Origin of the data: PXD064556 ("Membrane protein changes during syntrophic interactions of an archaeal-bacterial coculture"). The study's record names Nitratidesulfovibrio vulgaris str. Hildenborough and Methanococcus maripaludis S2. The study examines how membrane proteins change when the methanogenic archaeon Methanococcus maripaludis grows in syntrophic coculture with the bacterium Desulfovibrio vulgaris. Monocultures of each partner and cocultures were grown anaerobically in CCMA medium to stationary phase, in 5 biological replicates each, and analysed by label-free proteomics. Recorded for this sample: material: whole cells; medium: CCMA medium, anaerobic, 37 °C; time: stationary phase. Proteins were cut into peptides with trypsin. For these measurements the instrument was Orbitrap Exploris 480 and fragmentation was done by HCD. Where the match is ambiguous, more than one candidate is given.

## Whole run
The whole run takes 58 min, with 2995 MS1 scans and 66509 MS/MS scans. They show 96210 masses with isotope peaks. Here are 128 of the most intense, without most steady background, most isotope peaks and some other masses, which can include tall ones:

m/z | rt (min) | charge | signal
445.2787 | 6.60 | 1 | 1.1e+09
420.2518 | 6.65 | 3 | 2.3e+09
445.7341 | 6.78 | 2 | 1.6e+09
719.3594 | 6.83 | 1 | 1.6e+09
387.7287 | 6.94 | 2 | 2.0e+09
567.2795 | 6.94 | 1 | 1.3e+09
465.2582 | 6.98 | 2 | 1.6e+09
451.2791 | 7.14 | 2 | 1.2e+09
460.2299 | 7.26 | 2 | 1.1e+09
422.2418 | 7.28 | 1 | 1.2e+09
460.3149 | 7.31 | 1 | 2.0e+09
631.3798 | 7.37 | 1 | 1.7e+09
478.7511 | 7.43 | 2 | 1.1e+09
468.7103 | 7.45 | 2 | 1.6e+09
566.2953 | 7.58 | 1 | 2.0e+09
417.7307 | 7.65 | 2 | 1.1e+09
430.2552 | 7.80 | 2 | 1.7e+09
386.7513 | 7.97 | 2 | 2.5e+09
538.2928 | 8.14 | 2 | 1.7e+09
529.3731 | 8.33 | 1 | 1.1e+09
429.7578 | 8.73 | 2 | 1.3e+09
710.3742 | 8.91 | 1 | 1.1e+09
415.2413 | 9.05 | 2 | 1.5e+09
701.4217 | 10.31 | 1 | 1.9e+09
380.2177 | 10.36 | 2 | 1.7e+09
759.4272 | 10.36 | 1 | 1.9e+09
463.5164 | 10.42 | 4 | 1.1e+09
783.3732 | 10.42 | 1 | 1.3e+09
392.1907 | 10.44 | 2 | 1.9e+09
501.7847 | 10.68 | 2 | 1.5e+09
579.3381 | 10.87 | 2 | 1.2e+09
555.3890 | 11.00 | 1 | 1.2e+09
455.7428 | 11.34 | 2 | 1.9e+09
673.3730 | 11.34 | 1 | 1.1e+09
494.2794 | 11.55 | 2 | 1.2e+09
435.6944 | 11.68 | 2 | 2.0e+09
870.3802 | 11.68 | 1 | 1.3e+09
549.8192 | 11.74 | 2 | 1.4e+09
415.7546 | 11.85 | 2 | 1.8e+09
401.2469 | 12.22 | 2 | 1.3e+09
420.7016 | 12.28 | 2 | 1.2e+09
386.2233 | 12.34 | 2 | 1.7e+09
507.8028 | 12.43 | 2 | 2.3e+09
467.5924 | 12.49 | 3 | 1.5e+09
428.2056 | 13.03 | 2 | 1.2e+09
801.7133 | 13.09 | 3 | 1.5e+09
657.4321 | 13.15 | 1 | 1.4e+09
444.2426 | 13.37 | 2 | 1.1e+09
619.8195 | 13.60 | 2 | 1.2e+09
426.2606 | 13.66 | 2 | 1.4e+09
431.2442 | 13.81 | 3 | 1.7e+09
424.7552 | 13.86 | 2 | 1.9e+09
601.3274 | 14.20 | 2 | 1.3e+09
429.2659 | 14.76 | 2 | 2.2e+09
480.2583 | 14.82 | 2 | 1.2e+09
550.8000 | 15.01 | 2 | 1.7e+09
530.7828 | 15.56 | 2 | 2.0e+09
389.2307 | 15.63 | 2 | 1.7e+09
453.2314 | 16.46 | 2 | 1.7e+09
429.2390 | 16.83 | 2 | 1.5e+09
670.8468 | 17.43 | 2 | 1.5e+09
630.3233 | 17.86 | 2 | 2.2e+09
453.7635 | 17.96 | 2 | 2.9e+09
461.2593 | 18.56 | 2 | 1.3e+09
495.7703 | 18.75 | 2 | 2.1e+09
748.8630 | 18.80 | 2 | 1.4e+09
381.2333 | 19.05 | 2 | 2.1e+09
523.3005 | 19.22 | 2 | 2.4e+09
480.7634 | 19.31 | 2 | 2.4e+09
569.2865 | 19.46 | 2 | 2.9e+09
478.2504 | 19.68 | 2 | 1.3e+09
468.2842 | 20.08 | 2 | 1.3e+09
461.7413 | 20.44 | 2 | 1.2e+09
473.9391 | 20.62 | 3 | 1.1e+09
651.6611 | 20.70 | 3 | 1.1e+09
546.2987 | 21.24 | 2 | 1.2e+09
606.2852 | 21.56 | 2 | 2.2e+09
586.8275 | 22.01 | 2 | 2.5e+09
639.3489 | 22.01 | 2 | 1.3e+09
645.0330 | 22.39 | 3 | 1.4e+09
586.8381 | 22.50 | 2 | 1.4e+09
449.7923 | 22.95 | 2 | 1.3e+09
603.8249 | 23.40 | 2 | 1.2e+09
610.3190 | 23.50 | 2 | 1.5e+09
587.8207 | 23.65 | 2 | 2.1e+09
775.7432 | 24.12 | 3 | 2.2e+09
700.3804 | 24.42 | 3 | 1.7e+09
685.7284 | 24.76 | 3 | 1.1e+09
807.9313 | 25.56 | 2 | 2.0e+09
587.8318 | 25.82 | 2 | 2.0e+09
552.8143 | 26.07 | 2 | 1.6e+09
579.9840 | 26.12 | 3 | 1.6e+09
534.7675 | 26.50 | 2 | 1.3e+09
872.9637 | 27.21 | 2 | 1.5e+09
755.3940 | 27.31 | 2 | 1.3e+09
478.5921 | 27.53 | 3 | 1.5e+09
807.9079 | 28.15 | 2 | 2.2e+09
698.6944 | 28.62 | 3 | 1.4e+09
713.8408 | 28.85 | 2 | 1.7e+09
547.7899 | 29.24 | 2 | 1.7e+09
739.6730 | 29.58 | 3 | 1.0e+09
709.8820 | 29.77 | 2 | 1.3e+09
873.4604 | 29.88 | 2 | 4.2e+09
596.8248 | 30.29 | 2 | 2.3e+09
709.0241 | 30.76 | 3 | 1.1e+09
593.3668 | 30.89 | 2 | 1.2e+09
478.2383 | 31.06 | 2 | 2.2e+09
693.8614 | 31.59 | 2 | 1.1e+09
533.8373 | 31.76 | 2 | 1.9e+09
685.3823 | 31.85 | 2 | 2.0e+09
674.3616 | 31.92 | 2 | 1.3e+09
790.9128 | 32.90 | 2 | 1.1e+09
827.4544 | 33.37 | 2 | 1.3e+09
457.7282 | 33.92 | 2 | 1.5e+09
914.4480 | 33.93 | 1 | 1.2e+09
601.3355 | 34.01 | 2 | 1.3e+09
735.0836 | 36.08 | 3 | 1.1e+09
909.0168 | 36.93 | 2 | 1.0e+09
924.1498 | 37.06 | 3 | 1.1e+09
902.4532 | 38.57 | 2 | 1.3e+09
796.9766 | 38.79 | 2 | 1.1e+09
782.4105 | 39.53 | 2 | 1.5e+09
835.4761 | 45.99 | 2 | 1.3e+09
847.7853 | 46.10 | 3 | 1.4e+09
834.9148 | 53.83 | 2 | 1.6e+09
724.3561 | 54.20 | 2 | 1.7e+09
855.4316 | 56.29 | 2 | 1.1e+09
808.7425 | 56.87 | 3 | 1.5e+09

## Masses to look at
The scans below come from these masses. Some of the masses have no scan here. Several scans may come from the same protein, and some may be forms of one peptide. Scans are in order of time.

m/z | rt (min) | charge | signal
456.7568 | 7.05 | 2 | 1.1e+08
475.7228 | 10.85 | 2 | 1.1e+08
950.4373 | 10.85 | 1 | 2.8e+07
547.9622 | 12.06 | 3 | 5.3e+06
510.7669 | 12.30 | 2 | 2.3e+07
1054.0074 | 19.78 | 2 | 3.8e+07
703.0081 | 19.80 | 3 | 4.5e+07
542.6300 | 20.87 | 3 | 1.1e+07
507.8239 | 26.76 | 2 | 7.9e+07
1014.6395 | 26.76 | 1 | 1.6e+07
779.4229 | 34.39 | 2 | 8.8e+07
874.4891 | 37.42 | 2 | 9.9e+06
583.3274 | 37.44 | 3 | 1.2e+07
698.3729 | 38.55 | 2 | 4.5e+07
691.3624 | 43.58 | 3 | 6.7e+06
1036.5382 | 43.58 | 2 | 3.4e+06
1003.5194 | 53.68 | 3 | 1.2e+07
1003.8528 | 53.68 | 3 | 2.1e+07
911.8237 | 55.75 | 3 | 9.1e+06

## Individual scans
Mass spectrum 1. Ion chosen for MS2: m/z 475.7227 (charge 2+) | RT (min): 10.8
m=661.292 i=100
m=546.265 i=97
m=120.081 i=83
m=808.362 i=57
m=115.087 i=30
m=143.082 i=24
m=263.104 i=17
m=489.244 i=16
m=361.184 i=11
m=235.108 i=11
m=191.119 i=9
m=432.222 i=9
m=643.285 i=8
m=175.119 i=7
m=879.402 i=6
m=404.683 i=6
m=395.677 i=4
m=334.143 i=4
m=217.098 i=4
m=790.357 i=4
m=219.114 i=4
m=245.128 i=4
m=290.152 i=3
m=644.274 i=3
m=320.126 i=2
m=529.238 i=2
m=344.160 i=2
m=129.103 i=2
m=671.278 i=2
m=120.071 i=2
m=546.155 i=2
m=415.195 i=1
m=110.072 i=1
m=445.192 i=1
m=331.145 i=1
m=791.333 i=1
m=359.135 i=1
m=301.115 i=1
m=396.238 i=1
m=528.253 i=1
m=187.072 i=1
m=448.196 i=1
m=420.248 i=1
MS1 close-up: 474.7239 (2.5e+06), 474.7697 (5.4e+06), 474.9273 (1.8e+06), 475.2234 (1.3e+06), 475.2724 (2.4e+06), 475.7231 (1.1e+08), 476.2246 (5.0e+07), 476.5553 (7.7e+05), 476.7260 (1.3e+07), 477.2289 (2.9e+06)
First choice: AAFDGGAGER
Confidence in the match: very strong, 99%
From: Methyl-accepting chemotaxis protein (DVU_1884, Q72AV6, Nitratidesulfovibrio vulgaris)
Explained peaks:
175.119 y1
361.184 y3
432.222 y4
489.244 y5
245.128 y5 2+
546.265 y6
661.292 y7
808.362 y8
404.683 y8 2+
879.402 y9
143.082 b2
290.152 b3
344.160 y3-NH3
415.195 y4-NH3
528.253 y6-H2O
529.238 y6-NH3
643.285 y7-H2O
790.357 y8-H2O
791.333 y8-NH3
395.677 y8-H2O 2+
115.087 a2
187.072 internal GE
191.119 internal AF-CO
219.114 internal AF
235.108 internal FD-CO
263.104 internal FD
301.115 internal DGGA
320.126 internal FDG
334.143 internal AFD
120.081 imm. F

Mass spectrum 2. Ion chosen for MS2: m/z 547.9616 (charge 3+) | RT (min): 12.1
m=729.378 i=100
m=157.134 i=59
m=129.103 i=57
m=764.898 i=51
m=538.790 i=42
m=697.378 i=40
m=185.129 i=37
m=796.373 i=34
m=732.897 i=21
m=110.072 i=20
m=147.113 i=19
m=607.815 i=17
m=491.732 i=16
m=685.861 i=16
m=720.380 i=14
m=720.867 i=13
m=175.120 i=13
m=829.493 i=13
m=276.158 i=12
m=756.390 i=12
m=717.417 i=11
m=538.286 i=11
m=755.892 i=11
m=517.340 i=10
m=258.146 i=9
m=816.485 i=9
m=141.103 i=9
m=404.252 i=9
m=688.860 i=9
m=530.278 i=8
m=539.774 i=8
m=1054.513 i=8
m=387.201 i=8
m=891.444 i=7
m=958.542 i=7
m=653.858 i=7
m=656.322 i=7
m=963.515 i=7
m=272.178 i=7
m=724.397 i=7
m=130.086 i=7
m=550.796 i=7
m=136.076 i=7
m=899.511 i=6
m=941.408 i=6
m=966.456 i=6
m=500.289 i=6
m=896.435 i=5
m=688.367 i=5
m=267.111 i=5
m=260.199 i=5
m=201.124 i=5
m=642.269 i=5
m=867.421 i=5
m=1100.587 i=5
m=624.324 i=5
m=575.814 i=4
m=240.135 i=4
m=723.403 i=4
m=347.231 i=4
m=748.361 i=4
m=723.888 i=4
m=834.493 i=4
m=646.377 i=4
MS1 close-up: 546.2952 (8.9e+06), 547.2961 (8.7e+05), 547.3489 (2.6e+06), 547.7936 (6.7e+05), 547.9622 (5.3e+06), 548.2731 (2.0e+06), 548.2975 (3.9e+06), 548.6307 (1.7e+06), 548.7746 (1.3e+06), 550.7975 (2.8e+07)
First choice: LASGVNHM[Oxidation]VAELKEK
Confidence in the match: very strong, 99%
From: Methyl-accepting chemotaxis protein (DVU_1884, Q72AV6, Nitratidesulfovibrio vulgaris)
Explained peaks:
147.113 y1
276.158 y2
404.252 y3
517.340 y4
646.377 y5
717.417 y6
816.485 y7
963.515 y8
1100.587 y9
550.796 y9 2+
607.815 y10 2+
685.861 y12 2+
729.378 y13 2+
764.898 y14 2+
185.129 b2
129.103 y1-H2O
130.086 y1-NH3
258.146 y2-H2O
575.814 y10-CH4SO 2+
653.858 y12-CH4SO 2+
697.378 y13-CH4SO 2+
720.380 y13-H2O 2+
720.867 y13-NH3 2+
732.897 y14-CH4SO 2+
755.892 y14-H2O 2+
756.390 y14-NH3 2+
157.134 a2
110.072 imm. H

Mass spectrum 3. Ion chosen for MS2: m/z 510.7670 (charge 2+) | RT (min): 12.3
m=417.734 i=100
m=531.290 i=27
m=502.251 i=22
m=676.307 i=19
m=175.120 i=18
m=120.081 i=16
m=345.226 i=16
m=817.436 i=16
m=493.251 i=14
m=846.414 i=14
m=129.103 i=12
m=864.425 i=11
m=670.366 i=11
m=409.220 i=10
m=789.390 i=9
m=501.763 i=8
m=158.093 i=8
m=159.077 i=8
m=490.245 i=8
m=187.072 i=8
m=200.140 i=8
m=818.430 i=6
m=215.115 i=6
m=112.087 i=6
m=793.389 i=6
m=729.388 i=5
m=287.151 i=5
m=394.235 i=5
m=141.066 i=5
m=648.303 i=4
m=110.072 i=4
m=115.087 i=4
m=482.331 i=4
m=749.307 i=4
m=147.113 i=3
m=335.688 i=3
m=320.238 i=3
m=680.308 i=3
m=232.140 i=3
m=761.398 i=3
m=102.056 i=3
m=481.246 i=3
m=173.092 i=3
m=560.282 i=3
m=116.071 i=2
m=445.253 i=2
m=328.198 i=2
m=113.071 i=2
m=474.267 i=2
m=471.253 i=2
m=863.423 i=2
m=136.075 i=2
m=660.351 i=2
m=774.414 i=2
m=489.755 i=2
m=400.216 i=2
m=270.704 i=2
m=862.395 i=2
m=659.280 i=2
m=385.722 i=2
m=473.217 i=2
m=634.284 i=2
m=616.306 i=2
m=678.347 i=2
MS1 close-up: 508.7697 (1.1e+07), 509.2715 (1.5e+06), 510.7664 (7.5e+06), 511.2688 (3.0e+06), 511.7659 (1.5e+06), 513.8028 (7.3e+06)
First choice: GEFRGELGR
Confidence in the match: very strong, 99%
From: Methyl-accepting chemotaxis protein (DVU_1884, Q72AV6, Nitratidesulfovibrio vulgaris)
Explained peaks:
175.120 y1
232.140 y2
345.226 y3
474.267 y4
531.290 y5
417.734 y7 2+
187.072 b2
490.245 b4
676.307 b6
789.390 b7
846.414 b8
158.093 y1-NH3
215.115 y2-NH3
328.198 y3-NH3
670.366 y6-NH3
335.688 y6-NH3 2+
817.436 y7-NH3
409.220 y7-NH3 2+
473.217 b4-NH3
659.280 b6-NH3
159.077 a2
761.398 a7
501.763 precursor-H2O 2+
502.251 precursor-NH3 2+
102.056 imm. E
112.087 imm. R-NH3
120.081 imm. F

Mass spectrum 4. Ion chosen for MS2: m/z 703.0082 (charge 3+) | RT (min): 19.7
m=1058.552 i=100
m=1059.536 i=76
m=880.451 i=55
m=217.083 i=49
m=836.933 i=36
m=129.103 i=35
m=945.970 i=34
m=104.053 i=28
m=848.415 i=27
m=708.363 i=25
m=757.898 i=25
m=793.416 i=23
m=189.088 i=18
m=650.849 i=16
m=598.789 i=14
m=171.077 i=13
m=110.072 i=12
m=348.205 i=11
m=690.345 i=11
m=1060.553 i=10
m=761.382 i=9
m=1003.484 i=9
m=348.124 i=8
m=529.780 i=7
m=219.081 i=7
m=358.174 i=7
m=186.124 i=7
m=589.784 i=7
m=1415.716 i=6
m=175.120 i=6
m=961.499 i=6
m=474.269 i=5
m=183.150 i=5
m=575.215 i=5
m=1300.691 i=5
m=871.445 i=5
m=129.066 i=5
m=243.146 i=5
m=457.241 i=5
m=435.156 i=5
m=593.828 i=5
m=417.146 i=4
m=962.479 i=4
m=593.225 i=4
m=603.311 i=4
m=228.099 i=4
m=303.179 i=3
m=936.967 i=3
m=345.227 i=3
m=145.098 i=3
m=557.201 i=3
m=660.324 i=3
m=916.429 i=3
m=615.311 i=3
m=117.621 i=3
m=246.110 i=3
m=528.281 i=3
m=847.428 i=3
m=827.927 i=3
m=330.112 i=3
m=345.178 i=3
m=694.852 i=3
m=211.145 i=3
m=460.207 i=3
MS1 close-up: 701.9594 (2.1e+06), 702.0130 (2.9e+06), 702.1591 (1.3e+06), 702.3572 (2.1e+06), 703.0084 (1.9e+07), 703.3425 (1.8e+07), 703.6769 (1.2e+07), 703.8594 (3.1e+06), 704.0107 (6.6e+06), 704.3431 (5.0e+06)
First choice: TDMSSAVDGGKPISASEEAVR
Confidence in the match: very strong, 99%
From: Methyl-accepting chemotaxis protein (DVU_1884, Q72AV6, Nitratidesulfovibrio vulgaris)
Explained peaks:
175.120 y1
345.227 y3
474.269 y4
603.311 y5
690.345 y6
761.382 y7
848.415 y8
961.499 y9
1058.552 y10
529.780 y10 2+
593.828 y11 2+
1300.691 y13
650.849 y13 2+
1415.716 y14
708.363 y14 2+
757.898 y15 2+
793.416 y16 2+
836.933 y17 2+
880.451 y18 2+
945.970 y19 2+
1003.484 y20 2+
217.083 b2
348.124 b3
435.156 b4
593.225 b6
457.241 y4-NH3
827.927 y17-H2O 2+
871.445 y18-H2O 2+
936.967 y19-H2O 2+
330.112 b3-H2O
417.146 b4-H2O
575.215 b6-H2O
189.088 a2
183.150 internal PI-CO
186.124 internal GK
211.145 internal PI
219.081 internal MS
228.099 internal SSA-H2O
243.146 internal GGK
246.110 internal SSA
345.178 internal SSAV
358.174 internal DGGK
104.053 imm. M

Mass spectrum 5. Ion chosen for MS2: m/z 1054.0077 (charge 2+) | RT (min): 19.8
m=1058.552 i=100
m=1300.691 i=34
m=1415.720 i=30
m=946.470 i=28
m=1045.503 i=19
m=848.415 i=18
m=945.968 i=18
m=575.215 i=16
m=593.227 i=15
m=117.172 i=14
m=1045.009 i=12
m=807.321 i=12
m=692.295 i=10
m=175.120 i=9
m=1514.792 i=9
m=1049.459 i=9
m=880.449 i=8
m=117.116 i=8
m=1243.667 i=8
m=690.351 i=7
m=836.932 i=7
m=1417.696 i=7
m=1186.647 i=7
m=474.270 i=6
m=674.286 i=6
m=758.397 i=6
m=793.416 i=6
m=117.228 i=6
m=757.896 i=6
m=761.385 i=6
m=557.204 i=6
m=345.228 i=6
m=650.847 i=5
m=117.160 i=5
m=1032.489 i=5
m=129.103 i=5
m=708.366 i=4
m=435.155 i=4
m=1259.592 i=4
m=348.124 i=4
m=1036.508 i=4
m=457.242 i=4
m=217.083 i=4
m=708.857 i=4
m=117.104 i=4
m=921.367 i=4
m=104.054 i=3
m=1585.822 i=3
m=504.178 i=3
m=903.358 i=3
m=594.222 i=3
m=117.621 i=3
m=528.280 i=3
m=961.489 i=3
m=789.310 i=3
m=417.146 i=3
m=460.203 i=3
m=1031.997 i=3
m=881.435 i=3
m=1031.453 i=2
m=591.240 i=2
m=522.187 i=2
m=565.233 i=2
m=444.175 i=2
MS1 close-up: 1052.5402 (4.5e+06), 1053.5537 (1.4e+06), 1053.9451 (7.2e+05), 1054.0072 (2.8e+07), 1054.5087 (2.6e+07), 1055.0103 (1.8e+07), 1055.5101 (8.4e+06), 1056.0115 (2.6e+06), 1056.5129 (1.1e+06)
Same neutral mass as scan 4, in a different charge state and at about the same time. The peaks in common include that scan's y13 2+, y14, y14 2+, y15 2+, y16 2+, y17 2+, y18 2+ and y19 2+.
First choice: TDMSSAVDGGKPISASEEAVR
Confidence in the match: very strong, 99%
From: Methyl-accepting chemotaxis protein (DVU_1884, Q72AV6, Nitratidesulfovibrio vulgaris)
Explained peaks:
175.120 y1
345.228 y3
474.270 y4
690.351 y6
761.385 y7
848.415 y8
961.489 y9
1058.552 y10
1186.647 y11
1243.667 y12
1300.691 y13
650.847 y13 2+
1415.720 y14
708.366 y14 2+
1514.792 y15
757.896 y15 2+
1585.822 y16
793.416 y16 2+
836.932 y17 2+
880.449 y18 2+
945.968 y19 2+
217.083 b2
348.124 b3
435.155 b4
522.187 b5
593.227 b6
692.295 b7
807.321 b8
921.367 b10
1049.459 b11
1259.592 b13
457.242 y4-NH3
417.146 b4-H2O
504.178 b5-H2O
575.215 b6-H2O
674.286 b7-H2O
789.310 b8-H2O
903.358 b10-H2O
1031.453 b11-H2O
565.233 a6
1045.009 precursor-H2O 2+
1045.503 precursor-NH3 2+
104.054 imm. M
758.397 y15 2+ isotope
946.470 y19 2+ isotope

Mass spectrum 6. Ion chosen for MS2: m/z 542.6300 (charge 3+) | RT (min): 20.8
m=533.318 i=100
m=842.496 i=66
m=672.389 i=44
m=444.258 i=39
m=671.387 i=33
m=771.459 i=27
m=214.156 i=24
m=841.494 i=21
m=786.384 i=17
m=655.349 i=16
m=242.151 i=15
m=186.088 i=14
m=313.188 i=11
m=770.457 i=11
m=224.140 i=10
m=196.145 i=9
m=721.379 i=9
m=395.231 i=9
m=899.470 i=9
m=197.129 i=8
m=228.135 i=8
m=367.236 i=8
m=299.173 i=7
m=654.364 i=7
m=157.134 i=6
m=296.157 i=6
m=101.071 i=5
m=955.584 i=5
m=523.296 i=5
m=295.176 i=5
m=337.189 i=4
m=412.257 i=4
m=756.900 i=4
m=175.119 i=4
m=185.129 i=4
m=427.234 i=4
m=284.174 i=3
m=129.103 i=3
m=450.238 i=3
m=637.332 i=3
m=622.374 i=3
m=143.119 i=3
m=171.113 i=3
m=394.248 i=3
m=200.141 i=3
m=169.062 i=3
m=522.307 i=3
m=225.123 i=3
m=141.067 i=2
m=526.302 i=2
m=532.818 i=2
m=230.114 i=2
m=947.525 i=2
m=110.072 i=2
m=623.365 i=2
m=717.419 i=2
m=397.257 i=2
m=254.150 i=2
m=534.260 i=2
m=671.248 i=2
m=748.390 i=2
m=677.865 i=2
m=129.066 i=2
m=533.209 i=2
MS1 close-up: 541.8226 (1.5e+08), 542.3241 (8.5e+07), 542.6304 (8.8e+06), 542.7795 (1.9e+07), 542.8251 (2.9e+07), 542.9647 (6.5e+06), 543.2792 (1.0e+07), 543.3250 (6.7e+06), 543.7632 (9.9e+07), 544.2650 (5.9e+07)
Compared with scan 2, this peptide measures about 15.99 Da lighter. Shared peaks include scan 2's b2 and y6. Moved by the same mass, divided by the ion's charge: scan 2's y8 to 947.525, y12 2+ to 677.865, y13 2+ to 721.379, y14 2+ to 756.900.
First choice: LASGVNHMVAELKEK
Confidence in the match: strong, 90%
From: Methyl-accepting chemotaxis protein (DVU_1884, Q72AV6, Nitratidesulfovibrio vulgaris)
Explained peaks:
717.419 y6
947.525 y8
677.865 y12 2+
721.379 y13 2+
756.900 y14 2+
185.129 b2
129.103 y1-H2O
748.390 y14-NH3 2+
254.150 b3-H2O
157.134 a2
110.072 imm. H
Probably mixed in: QLAVQVPTAR, 2+, precursor 541.82. Ions: y1 175.119, b2 242.151, b3 313.188, b4 412.257, y4 444.258, y6 671.387, y7 770.457, y8 841.494

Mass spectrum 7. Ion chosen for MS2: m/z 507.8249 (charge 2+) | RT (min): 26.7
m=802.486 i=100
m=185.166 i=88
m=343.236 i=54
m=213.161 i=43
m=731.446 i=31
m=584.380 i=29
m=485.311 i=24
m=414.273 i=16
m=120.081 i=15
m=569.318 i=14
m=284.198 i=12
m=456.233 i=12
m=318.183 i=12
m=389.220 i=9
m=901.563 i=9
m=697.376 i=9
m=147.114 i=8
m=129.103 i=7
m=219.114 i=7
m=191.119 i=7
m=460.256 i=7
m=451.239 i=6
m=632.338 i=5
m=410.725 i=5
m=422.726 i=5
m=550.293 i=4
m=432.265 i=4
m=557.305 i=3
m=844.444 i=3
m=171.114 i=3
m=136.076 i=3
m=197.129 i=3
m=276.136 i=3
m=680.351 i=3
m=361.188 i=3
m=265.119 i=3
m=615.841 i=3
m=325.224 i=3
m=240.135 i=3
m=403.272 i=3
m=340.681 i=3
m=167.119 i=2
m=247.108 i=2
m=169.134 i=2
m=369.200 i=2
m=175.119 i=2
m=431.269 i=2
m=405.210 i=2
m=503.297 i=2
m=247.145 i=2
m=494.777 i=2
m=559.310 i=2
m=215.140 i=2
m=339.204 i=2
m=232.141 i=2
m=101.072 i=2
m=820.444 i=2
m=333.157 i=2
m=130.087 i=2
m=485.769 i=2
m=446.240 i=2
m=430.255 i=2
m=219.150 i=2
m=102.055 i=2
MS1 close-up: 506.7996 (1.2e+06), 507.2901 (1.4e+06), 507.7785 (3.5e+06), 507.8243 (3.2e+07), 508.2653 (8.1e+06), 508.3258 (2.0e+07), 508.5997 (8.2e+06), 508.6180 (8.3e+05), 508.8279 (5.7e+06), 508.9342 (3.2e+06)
First choice: LVAFVAAPVK
Confidence in the match: very strong, 99%
From: Methyl-accepting chemotaxis protein (DVU_1884, Q72AV6, Nitratidesulfovibrio vulgaris)
Explained peaks:
147.114 y1
343.236 y3
414.273 y4
485.311 y5
584.380 y6
731.446 y7
802.486 y8
901.563 y9
213.161 b2
284.198 b3
431.269 b4
129.103 y1-H2O
130.087 y1-NH3
325.224 y3-H2O
185.166 a2
403.272 a4
169.134 internal PV-CO
171.114 internal VA
191.119 internal AF-CO
197.129 internal PV
219.114 internal AF
219.150 internal FV-CO
240.135 internal AAP
247.145 internal FV
318.183 internal VAF
339.204 internal VAAP
389.220 internal AFVA
120.081 imm. F

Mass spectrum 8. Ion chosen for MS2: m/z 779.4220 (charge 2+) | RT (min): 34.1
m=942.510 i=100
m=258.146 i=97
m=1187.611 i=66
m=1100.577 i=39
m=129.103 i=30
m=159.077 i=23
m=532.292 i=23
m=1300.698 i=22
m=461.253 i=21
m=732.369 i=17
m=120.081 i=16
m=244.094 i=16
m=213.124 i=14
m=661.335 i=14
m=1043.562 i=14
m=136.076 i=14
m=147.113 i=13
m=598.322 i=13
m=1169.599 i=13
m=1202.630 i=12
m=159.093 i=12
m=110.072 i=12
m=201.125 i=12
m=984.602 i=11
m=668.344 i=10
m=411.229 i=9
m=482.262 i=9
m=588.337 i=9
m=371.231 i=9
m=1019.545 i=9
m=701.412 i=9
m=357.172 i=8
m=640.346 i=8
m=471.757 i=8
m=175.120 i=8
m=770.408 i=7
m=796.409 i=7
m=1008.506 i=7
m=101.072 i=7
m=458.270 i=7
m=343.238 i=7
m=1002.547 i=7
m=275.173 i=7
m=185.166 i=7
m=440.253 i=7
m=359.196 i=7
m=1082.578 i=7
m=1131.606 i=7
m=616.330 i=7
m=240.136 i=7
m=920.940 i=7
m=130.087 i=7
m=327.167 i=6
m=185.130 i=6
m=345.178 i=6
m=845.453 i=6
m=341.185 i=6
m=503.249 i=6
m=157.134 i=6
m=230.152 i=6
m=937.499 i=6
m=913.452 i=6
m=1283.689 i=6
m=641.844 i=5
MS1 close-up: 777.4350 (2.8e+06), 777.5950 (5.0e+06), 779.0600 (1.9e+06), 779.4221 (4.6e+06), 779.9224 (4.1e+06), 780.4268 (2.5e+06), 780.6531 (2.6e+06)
First choice: TGVLSGTPLAEAWQK
Confidence in the match: very strong, 99%
From: Methyl-accepting chemotaxis protein (DVU_1884, Q72AV6, Nitratidesulfovibrio vulgaris)
Explained peaks:
147.113 y1
275.173 y2
461.253 y3
532.292 y4
661.335 y5
732.369 y6
845.453 y7
942.510 y8
471.757 y8 2+
1043.562 y9
1100.577 y10
1187.611 y11
1300.698 y12
159.077 b2
258.146 b3
371.231 b4
616.330 b7
129.103 y1-H2O
130.087 y1-NH3
1082.578 y10-H2O
1169.599 y11-H2O
641.844 y12-H2O 2+
240.136 b3-H2O
440.253 b5-H2O
598.322 b7-H2O
230.152 a3
343.238 a4
588.337 a7
157.134 internal LA-CO
185.130 internal LA
201.125 internal LS
359.196 internal LSGT
411.229 internal PLAE
482.262 internal PLAEA
668.344 internal PLAEAW
101.072 imm. Q
159.093 imm. W

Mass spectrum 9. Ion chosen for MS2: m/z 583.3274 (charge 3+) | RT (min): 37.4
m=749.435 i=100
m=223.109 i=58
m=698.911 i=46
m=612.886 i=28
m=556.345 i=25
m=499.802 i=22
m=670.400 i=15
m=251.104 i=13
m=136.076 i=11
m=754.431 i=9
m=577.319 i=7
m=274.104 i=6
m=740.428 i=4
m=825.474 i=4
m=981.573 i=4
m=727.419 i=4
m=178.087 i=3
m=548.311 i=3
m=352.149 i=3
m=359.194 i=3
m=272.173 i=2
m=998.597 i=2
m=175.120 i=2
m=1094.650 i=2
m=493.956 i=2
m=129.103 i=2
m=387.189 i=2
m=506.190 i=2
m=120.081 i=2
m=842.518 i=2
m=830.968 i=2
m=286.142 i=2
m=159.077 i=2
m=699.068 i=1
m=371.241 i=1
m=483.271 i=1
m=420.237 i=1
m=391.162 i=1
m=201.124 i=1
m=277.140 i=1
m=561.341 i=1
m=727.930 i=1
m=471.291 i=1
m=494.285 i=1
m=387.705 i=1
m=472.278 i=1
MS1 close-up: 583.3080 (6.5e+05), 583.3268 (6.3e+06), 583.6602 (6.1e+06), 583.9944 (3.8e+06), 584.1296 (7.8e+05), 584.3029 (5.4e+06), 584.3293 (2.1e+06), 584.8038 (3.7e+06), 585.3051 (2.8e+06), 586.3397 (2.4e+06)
First choice: SYTGDILGVAMLRVPR
Confidence in the match: very strong, 99%
From: Methyl-accepting chemotaxis protein (DVU_1884, Q72AV6, Nitratidesulfovibrio vulgaris)
Explained peaks:
175.120 y1
272.173 y2
371.241 y3
471.291 y8 2+
998.597 y9
499.802 y9 2+
556.345 y10 2+
612.886 y11 2+
670.400 y12 2+
698.911 y13 2+
749.435 y14 2+
830.968 y15 2+
251.104 b2
352.149 b3
825.474 y7-NH3
981.573 y9-NH3
1094.650 y10-NH3
740.428 y14-H2O 2+
391.162 b4-H2O
506.190 b5-H2O
223.109 a2
577.319 precursor-H2O 3+
159.077 internal TG
274.104 internal TGD
286.142 internal GDI
387.189 internal TGDI
136.076 imm. Y

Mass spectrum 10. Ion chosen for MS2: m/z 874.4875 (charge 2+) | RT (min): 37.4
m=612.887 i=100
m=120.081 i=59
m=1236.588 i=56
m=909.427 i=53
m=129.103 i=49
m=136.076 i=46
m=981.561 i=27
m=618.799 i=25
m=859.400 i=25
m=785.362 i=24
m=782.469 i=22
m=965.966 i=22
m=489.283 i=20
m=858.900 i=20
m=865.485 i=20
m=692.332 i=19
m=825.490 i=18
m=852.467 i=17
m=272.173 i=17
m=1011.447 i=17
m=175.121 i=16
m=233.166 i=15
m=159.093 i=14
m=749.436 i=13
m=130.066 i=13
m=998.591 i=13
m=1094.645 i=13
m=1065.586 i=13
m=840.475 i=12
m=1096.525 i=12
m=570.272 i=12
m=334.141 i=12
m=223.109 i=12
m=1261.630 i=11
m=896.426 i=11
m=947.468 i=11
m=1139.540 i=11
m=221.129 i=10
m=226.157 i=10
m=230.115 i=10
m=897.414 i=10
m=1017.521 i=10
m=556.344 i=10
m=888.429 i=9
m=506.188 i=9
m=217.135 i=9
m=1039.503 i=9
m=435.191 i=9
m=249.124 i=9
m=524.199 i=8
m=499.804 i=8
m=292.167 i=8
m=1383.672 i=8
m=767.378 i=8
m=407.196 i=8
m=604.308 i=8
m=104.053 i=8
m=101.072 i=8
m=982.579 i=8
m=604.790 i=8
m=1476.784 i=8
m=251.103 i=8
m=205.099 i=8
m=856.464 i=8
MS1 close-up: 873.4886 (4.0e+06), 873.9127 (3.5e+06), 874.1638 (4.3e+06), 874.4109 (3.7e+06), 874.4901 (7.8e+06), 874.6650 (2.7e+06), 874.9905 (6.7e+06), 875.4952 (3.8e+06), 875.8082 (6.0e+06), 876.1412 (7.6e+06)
Same neutral mass as scan 9, at another charge and at about the same time. Recurring here: that scan's b2, y1, y2, y9, y9 2+, y10 2+, y11 2+ and y14 2+.
First choice: SYTGDILGVAMLRVPR
Confidence in the match: strong, 90%
From: Methyl-accepting chemotaxis protein (DVU_1884, Q72AV6, Nitratidesulfovibrio vulgaris)
Explained peaks:
175.121 y1
272.173 y2
998.591 y9
499.804 y9 2+
556.344 y10 2+
612.887 y11 2+
749.436 y14 2+
251.103 b2
524.199 b5
1476.784 b14
825.490 y7-NH3
981.561 y9-NH3
1094.645 y10-NH3
334.141 b3-H2O
506.188 b5-H2O
223.109 a2
865.485 precursor-H2O 2+
104.053 imm. M
136.076 imm. Y
Probably mixed in: YKDWTQYGGTTNFITFGEFPKDEYDLNSR, 4+, precursor 873.91. Ions: b2 292.167, b3 407.196, y4 489.283, y5 604.308, y8 1011.447, y9 1139.540, y10 1236.588

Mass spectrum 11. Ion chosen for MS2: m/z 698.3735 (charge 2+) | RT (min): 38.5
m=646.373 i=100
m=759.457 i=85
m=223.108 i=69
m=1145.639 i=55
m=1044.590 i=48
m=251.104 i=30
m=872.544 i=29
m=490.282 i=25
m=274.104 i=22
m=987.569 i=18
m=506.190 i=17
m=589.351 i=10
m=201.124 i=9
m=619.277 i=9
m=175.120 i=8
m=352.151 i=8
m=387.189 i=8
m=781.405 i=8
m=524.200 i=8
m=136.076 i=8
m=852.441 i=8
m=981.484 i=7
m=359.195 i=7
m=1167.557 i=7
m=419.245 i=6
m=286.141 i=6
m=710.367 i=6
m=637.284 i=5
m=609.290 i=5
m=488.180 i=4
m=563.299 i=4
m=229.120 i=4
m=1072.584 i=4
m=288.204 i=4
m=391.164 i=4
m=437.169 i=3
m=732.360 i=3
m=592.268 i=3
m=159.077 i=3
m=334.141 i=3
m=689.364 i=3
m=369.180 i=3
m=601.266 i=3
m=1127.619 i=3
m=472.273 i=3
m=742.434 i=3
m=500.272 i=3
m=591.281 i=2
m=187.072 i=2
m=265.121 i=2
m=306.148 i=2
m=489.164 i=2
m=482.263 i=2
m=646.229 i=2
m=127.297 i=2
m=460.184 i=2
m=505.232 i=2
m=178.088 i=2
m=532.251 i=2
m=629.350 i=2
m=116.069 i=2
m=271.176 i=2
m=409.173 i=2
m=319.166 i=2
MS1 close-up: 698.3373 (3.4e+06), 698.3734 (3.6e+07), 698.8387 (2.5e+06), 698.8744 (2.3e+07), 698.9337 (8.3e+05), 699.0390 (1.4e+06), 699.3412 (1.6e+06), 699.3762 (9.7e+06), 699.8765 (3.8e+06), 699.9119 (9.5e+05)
Against scan 9, the neutral mass is about 352.23 Da lighter. Shared peaks include scan 9's b2, b3 and y1. Shifted by that mass: that scan's y9 to 646.373 (y6 here).
First choice: SYTGDILGVAMLR
Confidence in the match: very strong, 99%
From: Methyl-accepting chemotaxis protein (DVU_1884, Q72AV6, Nitratidesulfovibrio vulgaris)
Explained peaks:
175.120 y1
288.204 y2
419.245 y3
490.282 y4
589.351 y5
646.373 y6
759.457 y7
872.544 y8
987.569 y9
1044.590 y10
1145.639 y11
251.104 b2
352.151 b3
409.173 b4
524.200 b5
637.284 b6
271.176 y2-NH3
472.273 y4-H2O
629.350 y6-NH3
742.434 y7-NH3
1127.619 y11-H2O
334.141 b3-H2O
391.164 b4-H2O
506.190 b5-H2O
619.277 b6-H2O
732.360 b7-H2O
223.108 a2
609.290 a6
689.364 precursor-H2O 2+
159.077 internal TG
265.121 internal YT
274.104 internal TGD
387.189 internal TGDI
437.169 internal YTGD
136.076 imm. Y
Probably mixed in: DLGEEAAFSLMGR, 2+, precursor 698.34. Ions: b2 229.120, b3 286.141, y5 563.299, y6 710.367, y7 781.405, y8 852.441, y9 981.484, y11 1167.557

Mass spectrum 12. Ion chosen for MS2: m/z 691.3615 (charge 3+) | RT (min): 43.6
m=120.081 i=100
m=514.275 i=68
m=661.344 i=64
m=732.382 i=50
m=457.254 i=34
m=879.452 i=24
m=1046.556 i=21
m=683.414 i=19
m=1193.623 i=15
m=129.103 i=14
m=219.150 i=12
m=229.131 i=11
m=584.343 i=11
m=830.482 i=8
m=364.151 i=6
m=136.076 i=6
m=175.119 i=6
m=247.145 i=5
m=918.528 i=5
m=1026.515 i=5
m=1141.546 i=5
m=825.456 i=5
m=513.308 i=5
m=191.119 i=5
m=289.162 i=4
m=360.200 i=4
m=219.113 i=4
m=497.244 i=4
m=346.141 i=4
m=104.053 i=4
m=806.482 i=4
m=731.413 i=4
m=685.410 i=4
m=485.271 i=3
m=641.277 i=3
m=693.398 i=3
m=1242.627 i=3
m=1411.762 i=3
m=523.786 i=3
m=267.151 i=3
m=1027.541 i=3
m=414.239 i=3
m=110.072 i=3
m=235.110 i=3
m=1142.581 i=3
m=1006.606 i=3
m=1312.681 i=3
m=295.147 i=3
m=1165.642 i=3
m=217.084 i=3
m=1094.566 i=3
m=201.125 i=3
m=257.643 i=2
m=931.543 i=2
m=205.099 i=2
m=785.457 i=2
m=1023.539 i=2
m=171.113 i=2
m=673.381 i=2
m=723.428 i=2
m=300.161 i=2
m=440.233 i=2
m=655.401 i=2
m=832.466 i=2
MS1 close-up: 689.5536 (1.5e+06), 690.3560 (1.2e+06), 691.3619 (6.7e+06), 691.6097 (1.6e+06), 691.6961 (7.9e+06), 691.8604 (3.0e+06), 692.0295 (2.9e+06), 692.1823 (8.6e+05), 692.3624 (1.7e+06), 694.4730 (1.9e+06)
First choice: GLKGEVVFTDFFAFGPAGGR
Confidence in the match: very strong, 99%
From: Methyl-accepting chemotaxis protein (DVU_1884, Q72AV6, Nitratidesulfovibrio vulgaris)
Explained peaks:
175.119 y1
289.162 y3
360.200 y4
457.254 y5
229.131 y5 2+
514.275 y6
257.643 y6 2+
661.344 y7
732.382 y8
879.452 y9
440.233 y9 2+
1026.515 y10
1141.546 y11
171.113 b2
485.271 b5
584.343 b6
683.414 b7
830.482 b8
1046.556 b10
523.786 b10 2+
1193.623 b11
497.244 y6-NH3
191.119 internal FA-CO
205.099 internal FG
217.084 internal TD
219.113 internal FA
219.150 internal VF-CO
247.145 internal VF
267.151 internal FF-CO
295.147 internal FF
346.141 internal FTD-H2O
364.151 internal FTD
414.239 internal KGEV
120.081 imm. F

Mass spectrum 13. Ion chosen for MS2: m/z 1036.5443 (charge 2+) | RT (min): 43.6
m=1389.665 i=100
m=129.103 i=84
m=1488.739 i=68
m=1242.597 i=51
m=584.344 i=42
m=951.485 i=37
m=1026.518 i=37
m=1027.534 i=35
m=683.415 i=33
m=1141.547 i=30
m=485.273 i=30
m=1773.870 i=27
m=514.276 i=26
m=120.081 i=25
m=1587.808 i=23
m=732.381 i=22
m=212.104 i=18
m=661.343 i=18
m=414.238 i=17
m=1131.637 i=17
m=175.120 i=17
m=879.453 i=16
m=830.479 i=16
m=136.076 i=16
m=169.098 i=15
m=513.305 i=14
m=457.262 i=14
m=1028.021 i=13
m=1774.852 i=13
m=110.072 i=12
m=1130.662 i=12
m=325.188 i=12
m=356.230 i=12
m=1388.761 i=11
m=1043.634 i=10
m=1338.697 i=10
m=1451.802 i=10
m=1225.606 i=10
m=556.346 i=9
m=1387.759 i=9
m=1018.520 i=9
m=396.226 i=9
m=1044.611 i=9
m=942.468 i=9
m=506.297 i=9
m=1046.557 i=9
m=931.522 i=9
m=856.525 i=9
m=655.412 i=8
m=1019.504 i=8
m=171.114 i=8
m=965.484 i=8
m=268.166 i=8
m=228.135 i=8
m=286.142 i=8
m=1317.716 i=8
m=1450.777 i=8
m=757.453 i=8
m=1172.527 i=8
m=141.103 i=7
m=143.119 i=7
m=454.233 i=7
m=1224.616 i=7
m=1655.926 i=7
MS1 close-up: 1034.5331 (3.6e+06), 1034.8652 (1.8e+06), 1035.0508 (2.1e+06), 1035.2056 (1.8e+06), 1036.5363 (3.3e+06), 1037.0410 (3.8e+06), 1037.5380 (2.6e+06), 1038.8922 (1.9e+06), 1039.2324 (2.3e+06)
The same neutral mass as scan 12, in a different charge state and at about the same time. Recurring here: scan 12's b10, y1, y6, y7, y8, y9, y10 and y11.
First choice: GLKGEVVFTDFFAFGPAGGR
Confidence in the match: very strong, 99%
From: Methyl-accepting chemotaxis protein (DVU_1884, Q72AV6, Nitratidesulfovibrio vulgaris)
Explained peaks:
175.120 y1
514.276 y6
661.343 y7
732.381 y8
879.453 y9
1026.518 y10
1141.547 y11
1242.597 y12
1389.665 y13
1488.739 y14
1587.808 y15
1773.870 y17
951.485 y18 2+
171.114 b2
356.230 b4
485.273 b5
584.344 b6
683.415 b7
830.479 b8
931.522 b9
1046.557 b10
942.468 y18-H2O 2+
143.119 a2
556.346 a6
655.412 a7
1027.534 precursor-H2O 2+
1028.021 precursor-NH3 2+
141.103 internal PA-CO
169.098 internal PA
286.142 internal GEV
414.238 internal KGEV
120.081 imm. F

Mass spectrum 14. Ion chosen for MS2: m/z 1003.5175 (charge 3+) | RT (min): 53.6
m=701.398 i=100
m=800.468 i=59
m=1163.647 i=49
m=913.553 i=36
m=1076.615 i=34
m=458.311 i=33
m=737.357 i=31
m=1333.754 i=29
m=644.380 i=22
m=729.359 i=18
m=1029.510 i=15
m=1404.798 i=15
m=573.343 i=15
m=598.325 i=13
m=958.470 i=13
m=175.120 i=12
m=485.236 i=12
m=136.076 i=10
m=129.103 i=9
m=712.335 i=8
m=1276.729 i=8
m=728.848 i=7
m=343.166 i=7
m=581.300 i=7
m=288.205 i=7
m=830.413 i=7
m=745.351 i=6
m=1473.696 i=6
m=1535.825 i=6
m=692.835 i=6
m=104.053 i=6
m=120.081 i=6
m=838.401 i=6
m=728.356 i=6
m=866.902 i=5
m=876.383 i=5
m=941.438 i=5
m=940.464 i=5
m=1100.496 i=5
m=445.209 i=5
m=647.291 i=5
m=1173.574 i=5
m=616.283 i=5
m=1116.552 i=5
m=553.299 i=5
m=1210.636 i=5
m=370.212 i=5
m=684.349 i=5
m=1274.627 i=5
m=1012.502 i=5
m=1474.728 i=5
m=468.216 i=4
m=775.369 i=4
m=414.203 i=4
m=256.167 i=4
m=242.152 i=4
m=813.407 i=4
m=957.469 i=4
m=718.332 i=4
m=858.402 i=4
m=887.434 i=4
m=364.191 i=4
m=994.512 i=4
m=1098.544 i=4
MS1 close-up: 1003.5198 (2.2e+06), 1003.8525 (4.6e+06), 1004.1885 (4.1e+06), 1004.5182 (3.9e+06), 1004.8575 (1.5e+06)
First choice: AALNDLMTQASGTQAMAGLSYLVGADGILR
Confidence in the match: very strong, 99%
From: Methyl-accepting chemotaxis protein (DVU_1884, Q72AV6, Nitratidesulfovibrio vulgaris)
Explained peaks:
175.120 y1
288.205 y2
458.311 y4
573.343 y5
644.380 y6
701.398 y7
800.468 y8
913.553 y9
1076.615 y10
1163.647 y11
1276.729 y12
1333.754 y13
1404.798 y14
1535.825 y15
256.167 b3
370.212 b4
485.236 b5
598.325 b6
729.359 b7
830.413 b8
958.470 b9
1029.510 b10
1116.552 b11
1173.574 b12
1274.627 b13
1473.696 b15
468.216 b5-NH3
581.300 b6-NH3
712.335 b7-NH3
940.464 b9-H2O
941.438 b9-NH3
1098.544 b11-H2O
242.152 internal AGL
343.166 internal LND
364.191 internal LSY
414.203 internal ALND
104.053 imm. M
136.076 imm. Y

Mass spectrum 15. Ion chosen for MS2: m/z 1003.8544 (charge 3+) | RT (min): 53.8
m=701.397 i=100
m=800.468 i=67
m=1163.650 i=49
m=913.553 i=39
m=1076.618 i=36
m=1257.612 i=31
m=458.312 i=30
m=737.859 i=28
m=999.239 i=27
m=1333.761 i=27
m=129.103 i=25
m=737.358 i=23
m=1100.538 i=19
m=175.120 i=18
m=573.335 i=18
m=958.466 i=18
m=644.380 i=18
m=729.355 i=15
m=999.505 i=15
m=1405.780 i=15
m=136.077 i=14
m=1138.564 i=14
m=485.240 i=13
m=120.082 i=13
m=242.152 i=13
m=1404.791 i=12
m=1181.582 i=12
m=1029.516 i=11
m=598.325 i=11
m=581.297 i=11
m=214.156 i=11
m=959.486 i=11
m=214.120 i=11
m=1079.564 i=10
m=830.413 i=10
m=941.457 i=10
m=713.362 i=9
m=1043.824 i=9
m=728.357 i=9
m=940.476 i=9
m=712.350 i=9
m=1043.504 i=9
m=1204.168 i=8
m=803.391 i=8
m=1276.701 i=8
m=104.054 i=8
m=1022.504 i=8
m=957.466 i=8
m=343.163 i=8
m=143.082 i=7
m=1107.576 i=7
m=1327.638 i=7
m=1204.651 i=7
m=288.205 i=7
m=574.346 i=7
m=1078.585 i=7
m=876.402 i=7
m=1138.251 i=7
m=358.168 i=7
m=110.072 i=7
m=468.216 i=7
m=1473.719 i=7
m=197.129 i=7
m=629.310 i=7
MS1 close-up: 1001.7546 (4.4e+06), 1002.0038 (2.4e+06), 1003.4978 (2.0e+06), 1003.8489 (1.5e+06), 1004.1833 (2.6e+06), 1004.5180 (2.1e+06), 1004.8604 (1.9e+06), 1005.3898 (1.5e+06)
First choice: AALNDLMTQASGTQAMAGLSYLVGADGILR as its M+1 isotope
Confidence in the match: very strong, 99%
From: Methyl-accepting chemotaxis protein (DVU_1884, Q72AV6, Nitratidesulfovibrio vulgaris)
Explained peaks:
175.120 y1
288.205 y2
458.312 y4
573.335 y5
644.380 y6
701.397 y7
800.468 y8
913.553 y9
1076.618 y10
1163.650 y11
1333.761 y13
1404.791 y14
143.082 b2
485.240 b5
598.325 b6
729.355 b7
830.413 b8
958.466 b9
1029.516 b10
1473.719 b15
468.216 b5-NH3
581.297 b6-NH3
712.350 b7-NH3
940.476 b9-H2O
941.457 b9-NH3
242.152 internal AGL
343.163 internal LND
104.054 imm. M
136.077 imm. Y

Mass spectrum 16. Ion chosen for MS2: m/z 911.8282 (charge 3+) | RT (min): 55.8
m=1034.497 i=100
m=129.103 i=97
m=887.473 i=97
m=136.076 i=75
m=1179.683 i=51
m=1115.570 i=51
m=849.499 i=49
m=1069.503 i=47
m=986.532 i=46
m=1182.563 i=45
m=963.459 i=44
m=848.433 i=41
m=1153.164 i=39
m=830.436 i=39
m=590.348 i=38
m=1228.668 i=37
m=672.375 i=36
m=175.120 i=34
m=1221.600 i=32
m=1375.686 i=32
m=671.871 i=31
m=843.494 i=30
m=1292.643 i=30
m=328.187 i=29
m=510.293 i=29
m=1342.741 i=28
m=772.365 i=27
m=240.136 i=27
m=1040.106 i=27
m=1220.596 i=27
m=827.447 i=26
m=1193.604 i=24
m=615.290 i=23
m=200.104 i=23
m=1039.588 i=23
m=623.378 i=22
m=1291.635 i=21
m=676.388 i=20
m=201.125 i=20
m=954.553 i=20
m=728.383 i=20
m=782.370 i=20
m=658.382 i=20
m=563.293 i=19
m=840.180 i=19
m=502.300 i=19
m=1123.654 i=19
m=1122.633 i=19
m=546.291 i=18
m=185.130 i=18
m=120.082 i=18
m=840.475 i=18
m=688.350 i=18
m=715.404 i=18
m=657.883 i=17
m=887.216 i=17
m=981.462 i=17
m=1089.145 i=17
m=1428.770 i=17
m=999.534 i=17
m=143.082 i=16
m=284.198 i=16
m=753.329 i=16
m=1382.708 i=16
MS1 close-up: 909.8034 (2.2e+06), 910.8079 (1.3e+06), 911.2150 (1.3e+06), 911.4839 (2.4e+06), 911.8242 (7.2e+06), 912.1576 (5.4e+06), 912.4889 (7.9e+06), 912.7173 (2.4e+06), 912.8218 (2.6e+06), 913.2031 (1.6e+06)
First choice: ELLRPLASIEGYVASVADGDLSGMLR as its M+1 isotope
Confidence in the match: strong, 90%
From: Methyl-accepting chemotaxis protein (DVU_1884, Q72AV6, Nitratidesulfovibrio vulgaris)
Explained peaks:
175.120 y1
563.293 y5
676.388 y6
848.433 y8
963.459 y9
1034.497 y10
1220.596 y12
1291.635 y13
1122.633 b10
1179.683 b11
590.348 b11 2+
1342.741 b12
671.871 b12 2+
658.382 y6-H2O
1115.570 y11-H2O
136.076 imm. Y
672.375 b12 2+ isotope
1221.600 y12 isotope
1292.643 y13 isotope

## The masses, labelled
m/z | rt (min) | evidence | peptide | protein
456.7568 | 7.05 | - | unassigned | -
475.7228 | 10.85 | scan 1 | AAFDGGAGER | Methyl-accepting chemotaxis protein (Q72AV6)
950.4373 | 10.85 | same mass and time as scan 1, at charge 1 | AAFDGGAGER | Methyl-accepting chemotaxis protein (Q72AV6)
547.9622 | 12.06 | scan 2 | LASGVNHM[Oxidation]VAELKEK | Methyl-accepting chemotaxis protein (Q72AV6)
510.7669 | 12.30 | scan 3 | GEFRGELGR | Methyl-accepting chemotaxis protein (Q72AV6)
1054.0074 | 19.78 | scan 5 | TDMSSAVDGGKPISASEEAVR | Methyl-accepting chemotaxis protein (Q72AV6)
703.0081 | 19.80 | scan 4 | TDMSSAVDGGKPISASEEAVR | Methyl-accepting chemotaxis protein (Q72AV6)
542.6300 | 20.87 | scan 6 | LASGVNHMVAELKEK | Methyl-accepting chemotaxis protein (Q72AV6)
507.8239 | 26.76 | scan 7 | LVAFVAAPVK | Methyl-accepting chemotaxis protein (Q72AV6)
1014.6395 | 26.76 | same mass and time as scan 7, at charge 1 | LVAFVAAPVK | Methyl-accepting chemotaxis protein (Q72AV6)
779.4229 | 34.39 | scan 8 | TGVLSGTPLAEAWQK | Methyl-accepting chemotaxis protein (Q72AV6)
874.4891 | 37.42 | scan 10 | SYTGDILGVAMLRVPR | Methyl-accepting chemotaxis protein (Q72AV6)
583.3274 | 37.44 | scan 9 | SYTGDILGVAMLRVPR | Methyl-accepting chemotaxis protein (Q72AV6)
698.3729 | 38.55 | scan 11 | SYTGDILGVAMLR | Methyl-accepting chemotaxis protein (Q72AV6)
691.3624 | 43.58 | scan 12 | GLKGEVVFTDFFAFGPAGGR | Methyl-accepting chemotaxis protein (Q72AV6)
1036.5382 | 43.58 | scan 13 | GLKGEVVFTDFFAFGPAGGR | Methyl-accepting chemotaxis protein (Q72AV6)
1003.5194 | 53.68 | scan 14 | AALNDLMTQASGTQAMAGLSYLVGADGILR | Methyl-accepting chemotaxis protein (Q72AV6)
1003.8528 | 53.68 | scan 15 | AALNDLMTQASGTQAMAGLSYLVGADGILR as its M+1 isotope | Methyl-accepting chemotaxis protein (Q72AV6)
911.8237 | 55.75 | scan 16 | ELLRPLASIEGYVASVADGDLSGMLR as its M+1 isotope | Methyl-accepting chemotaxis protein (Q72AV6)

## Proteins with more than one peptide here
- Scans 1, 2, 3, 4, 5, 6, 7, 8, 9, 10, 11, 12, 13, 14, 15 and 16: 11 peptides of Methyl-accepting chemotaxis protein (DVU_1884, Q72AV6, Nitratidesulfovibrio vulgaris). These scans cover residues 149-270 and 338-387 of its 800 residues.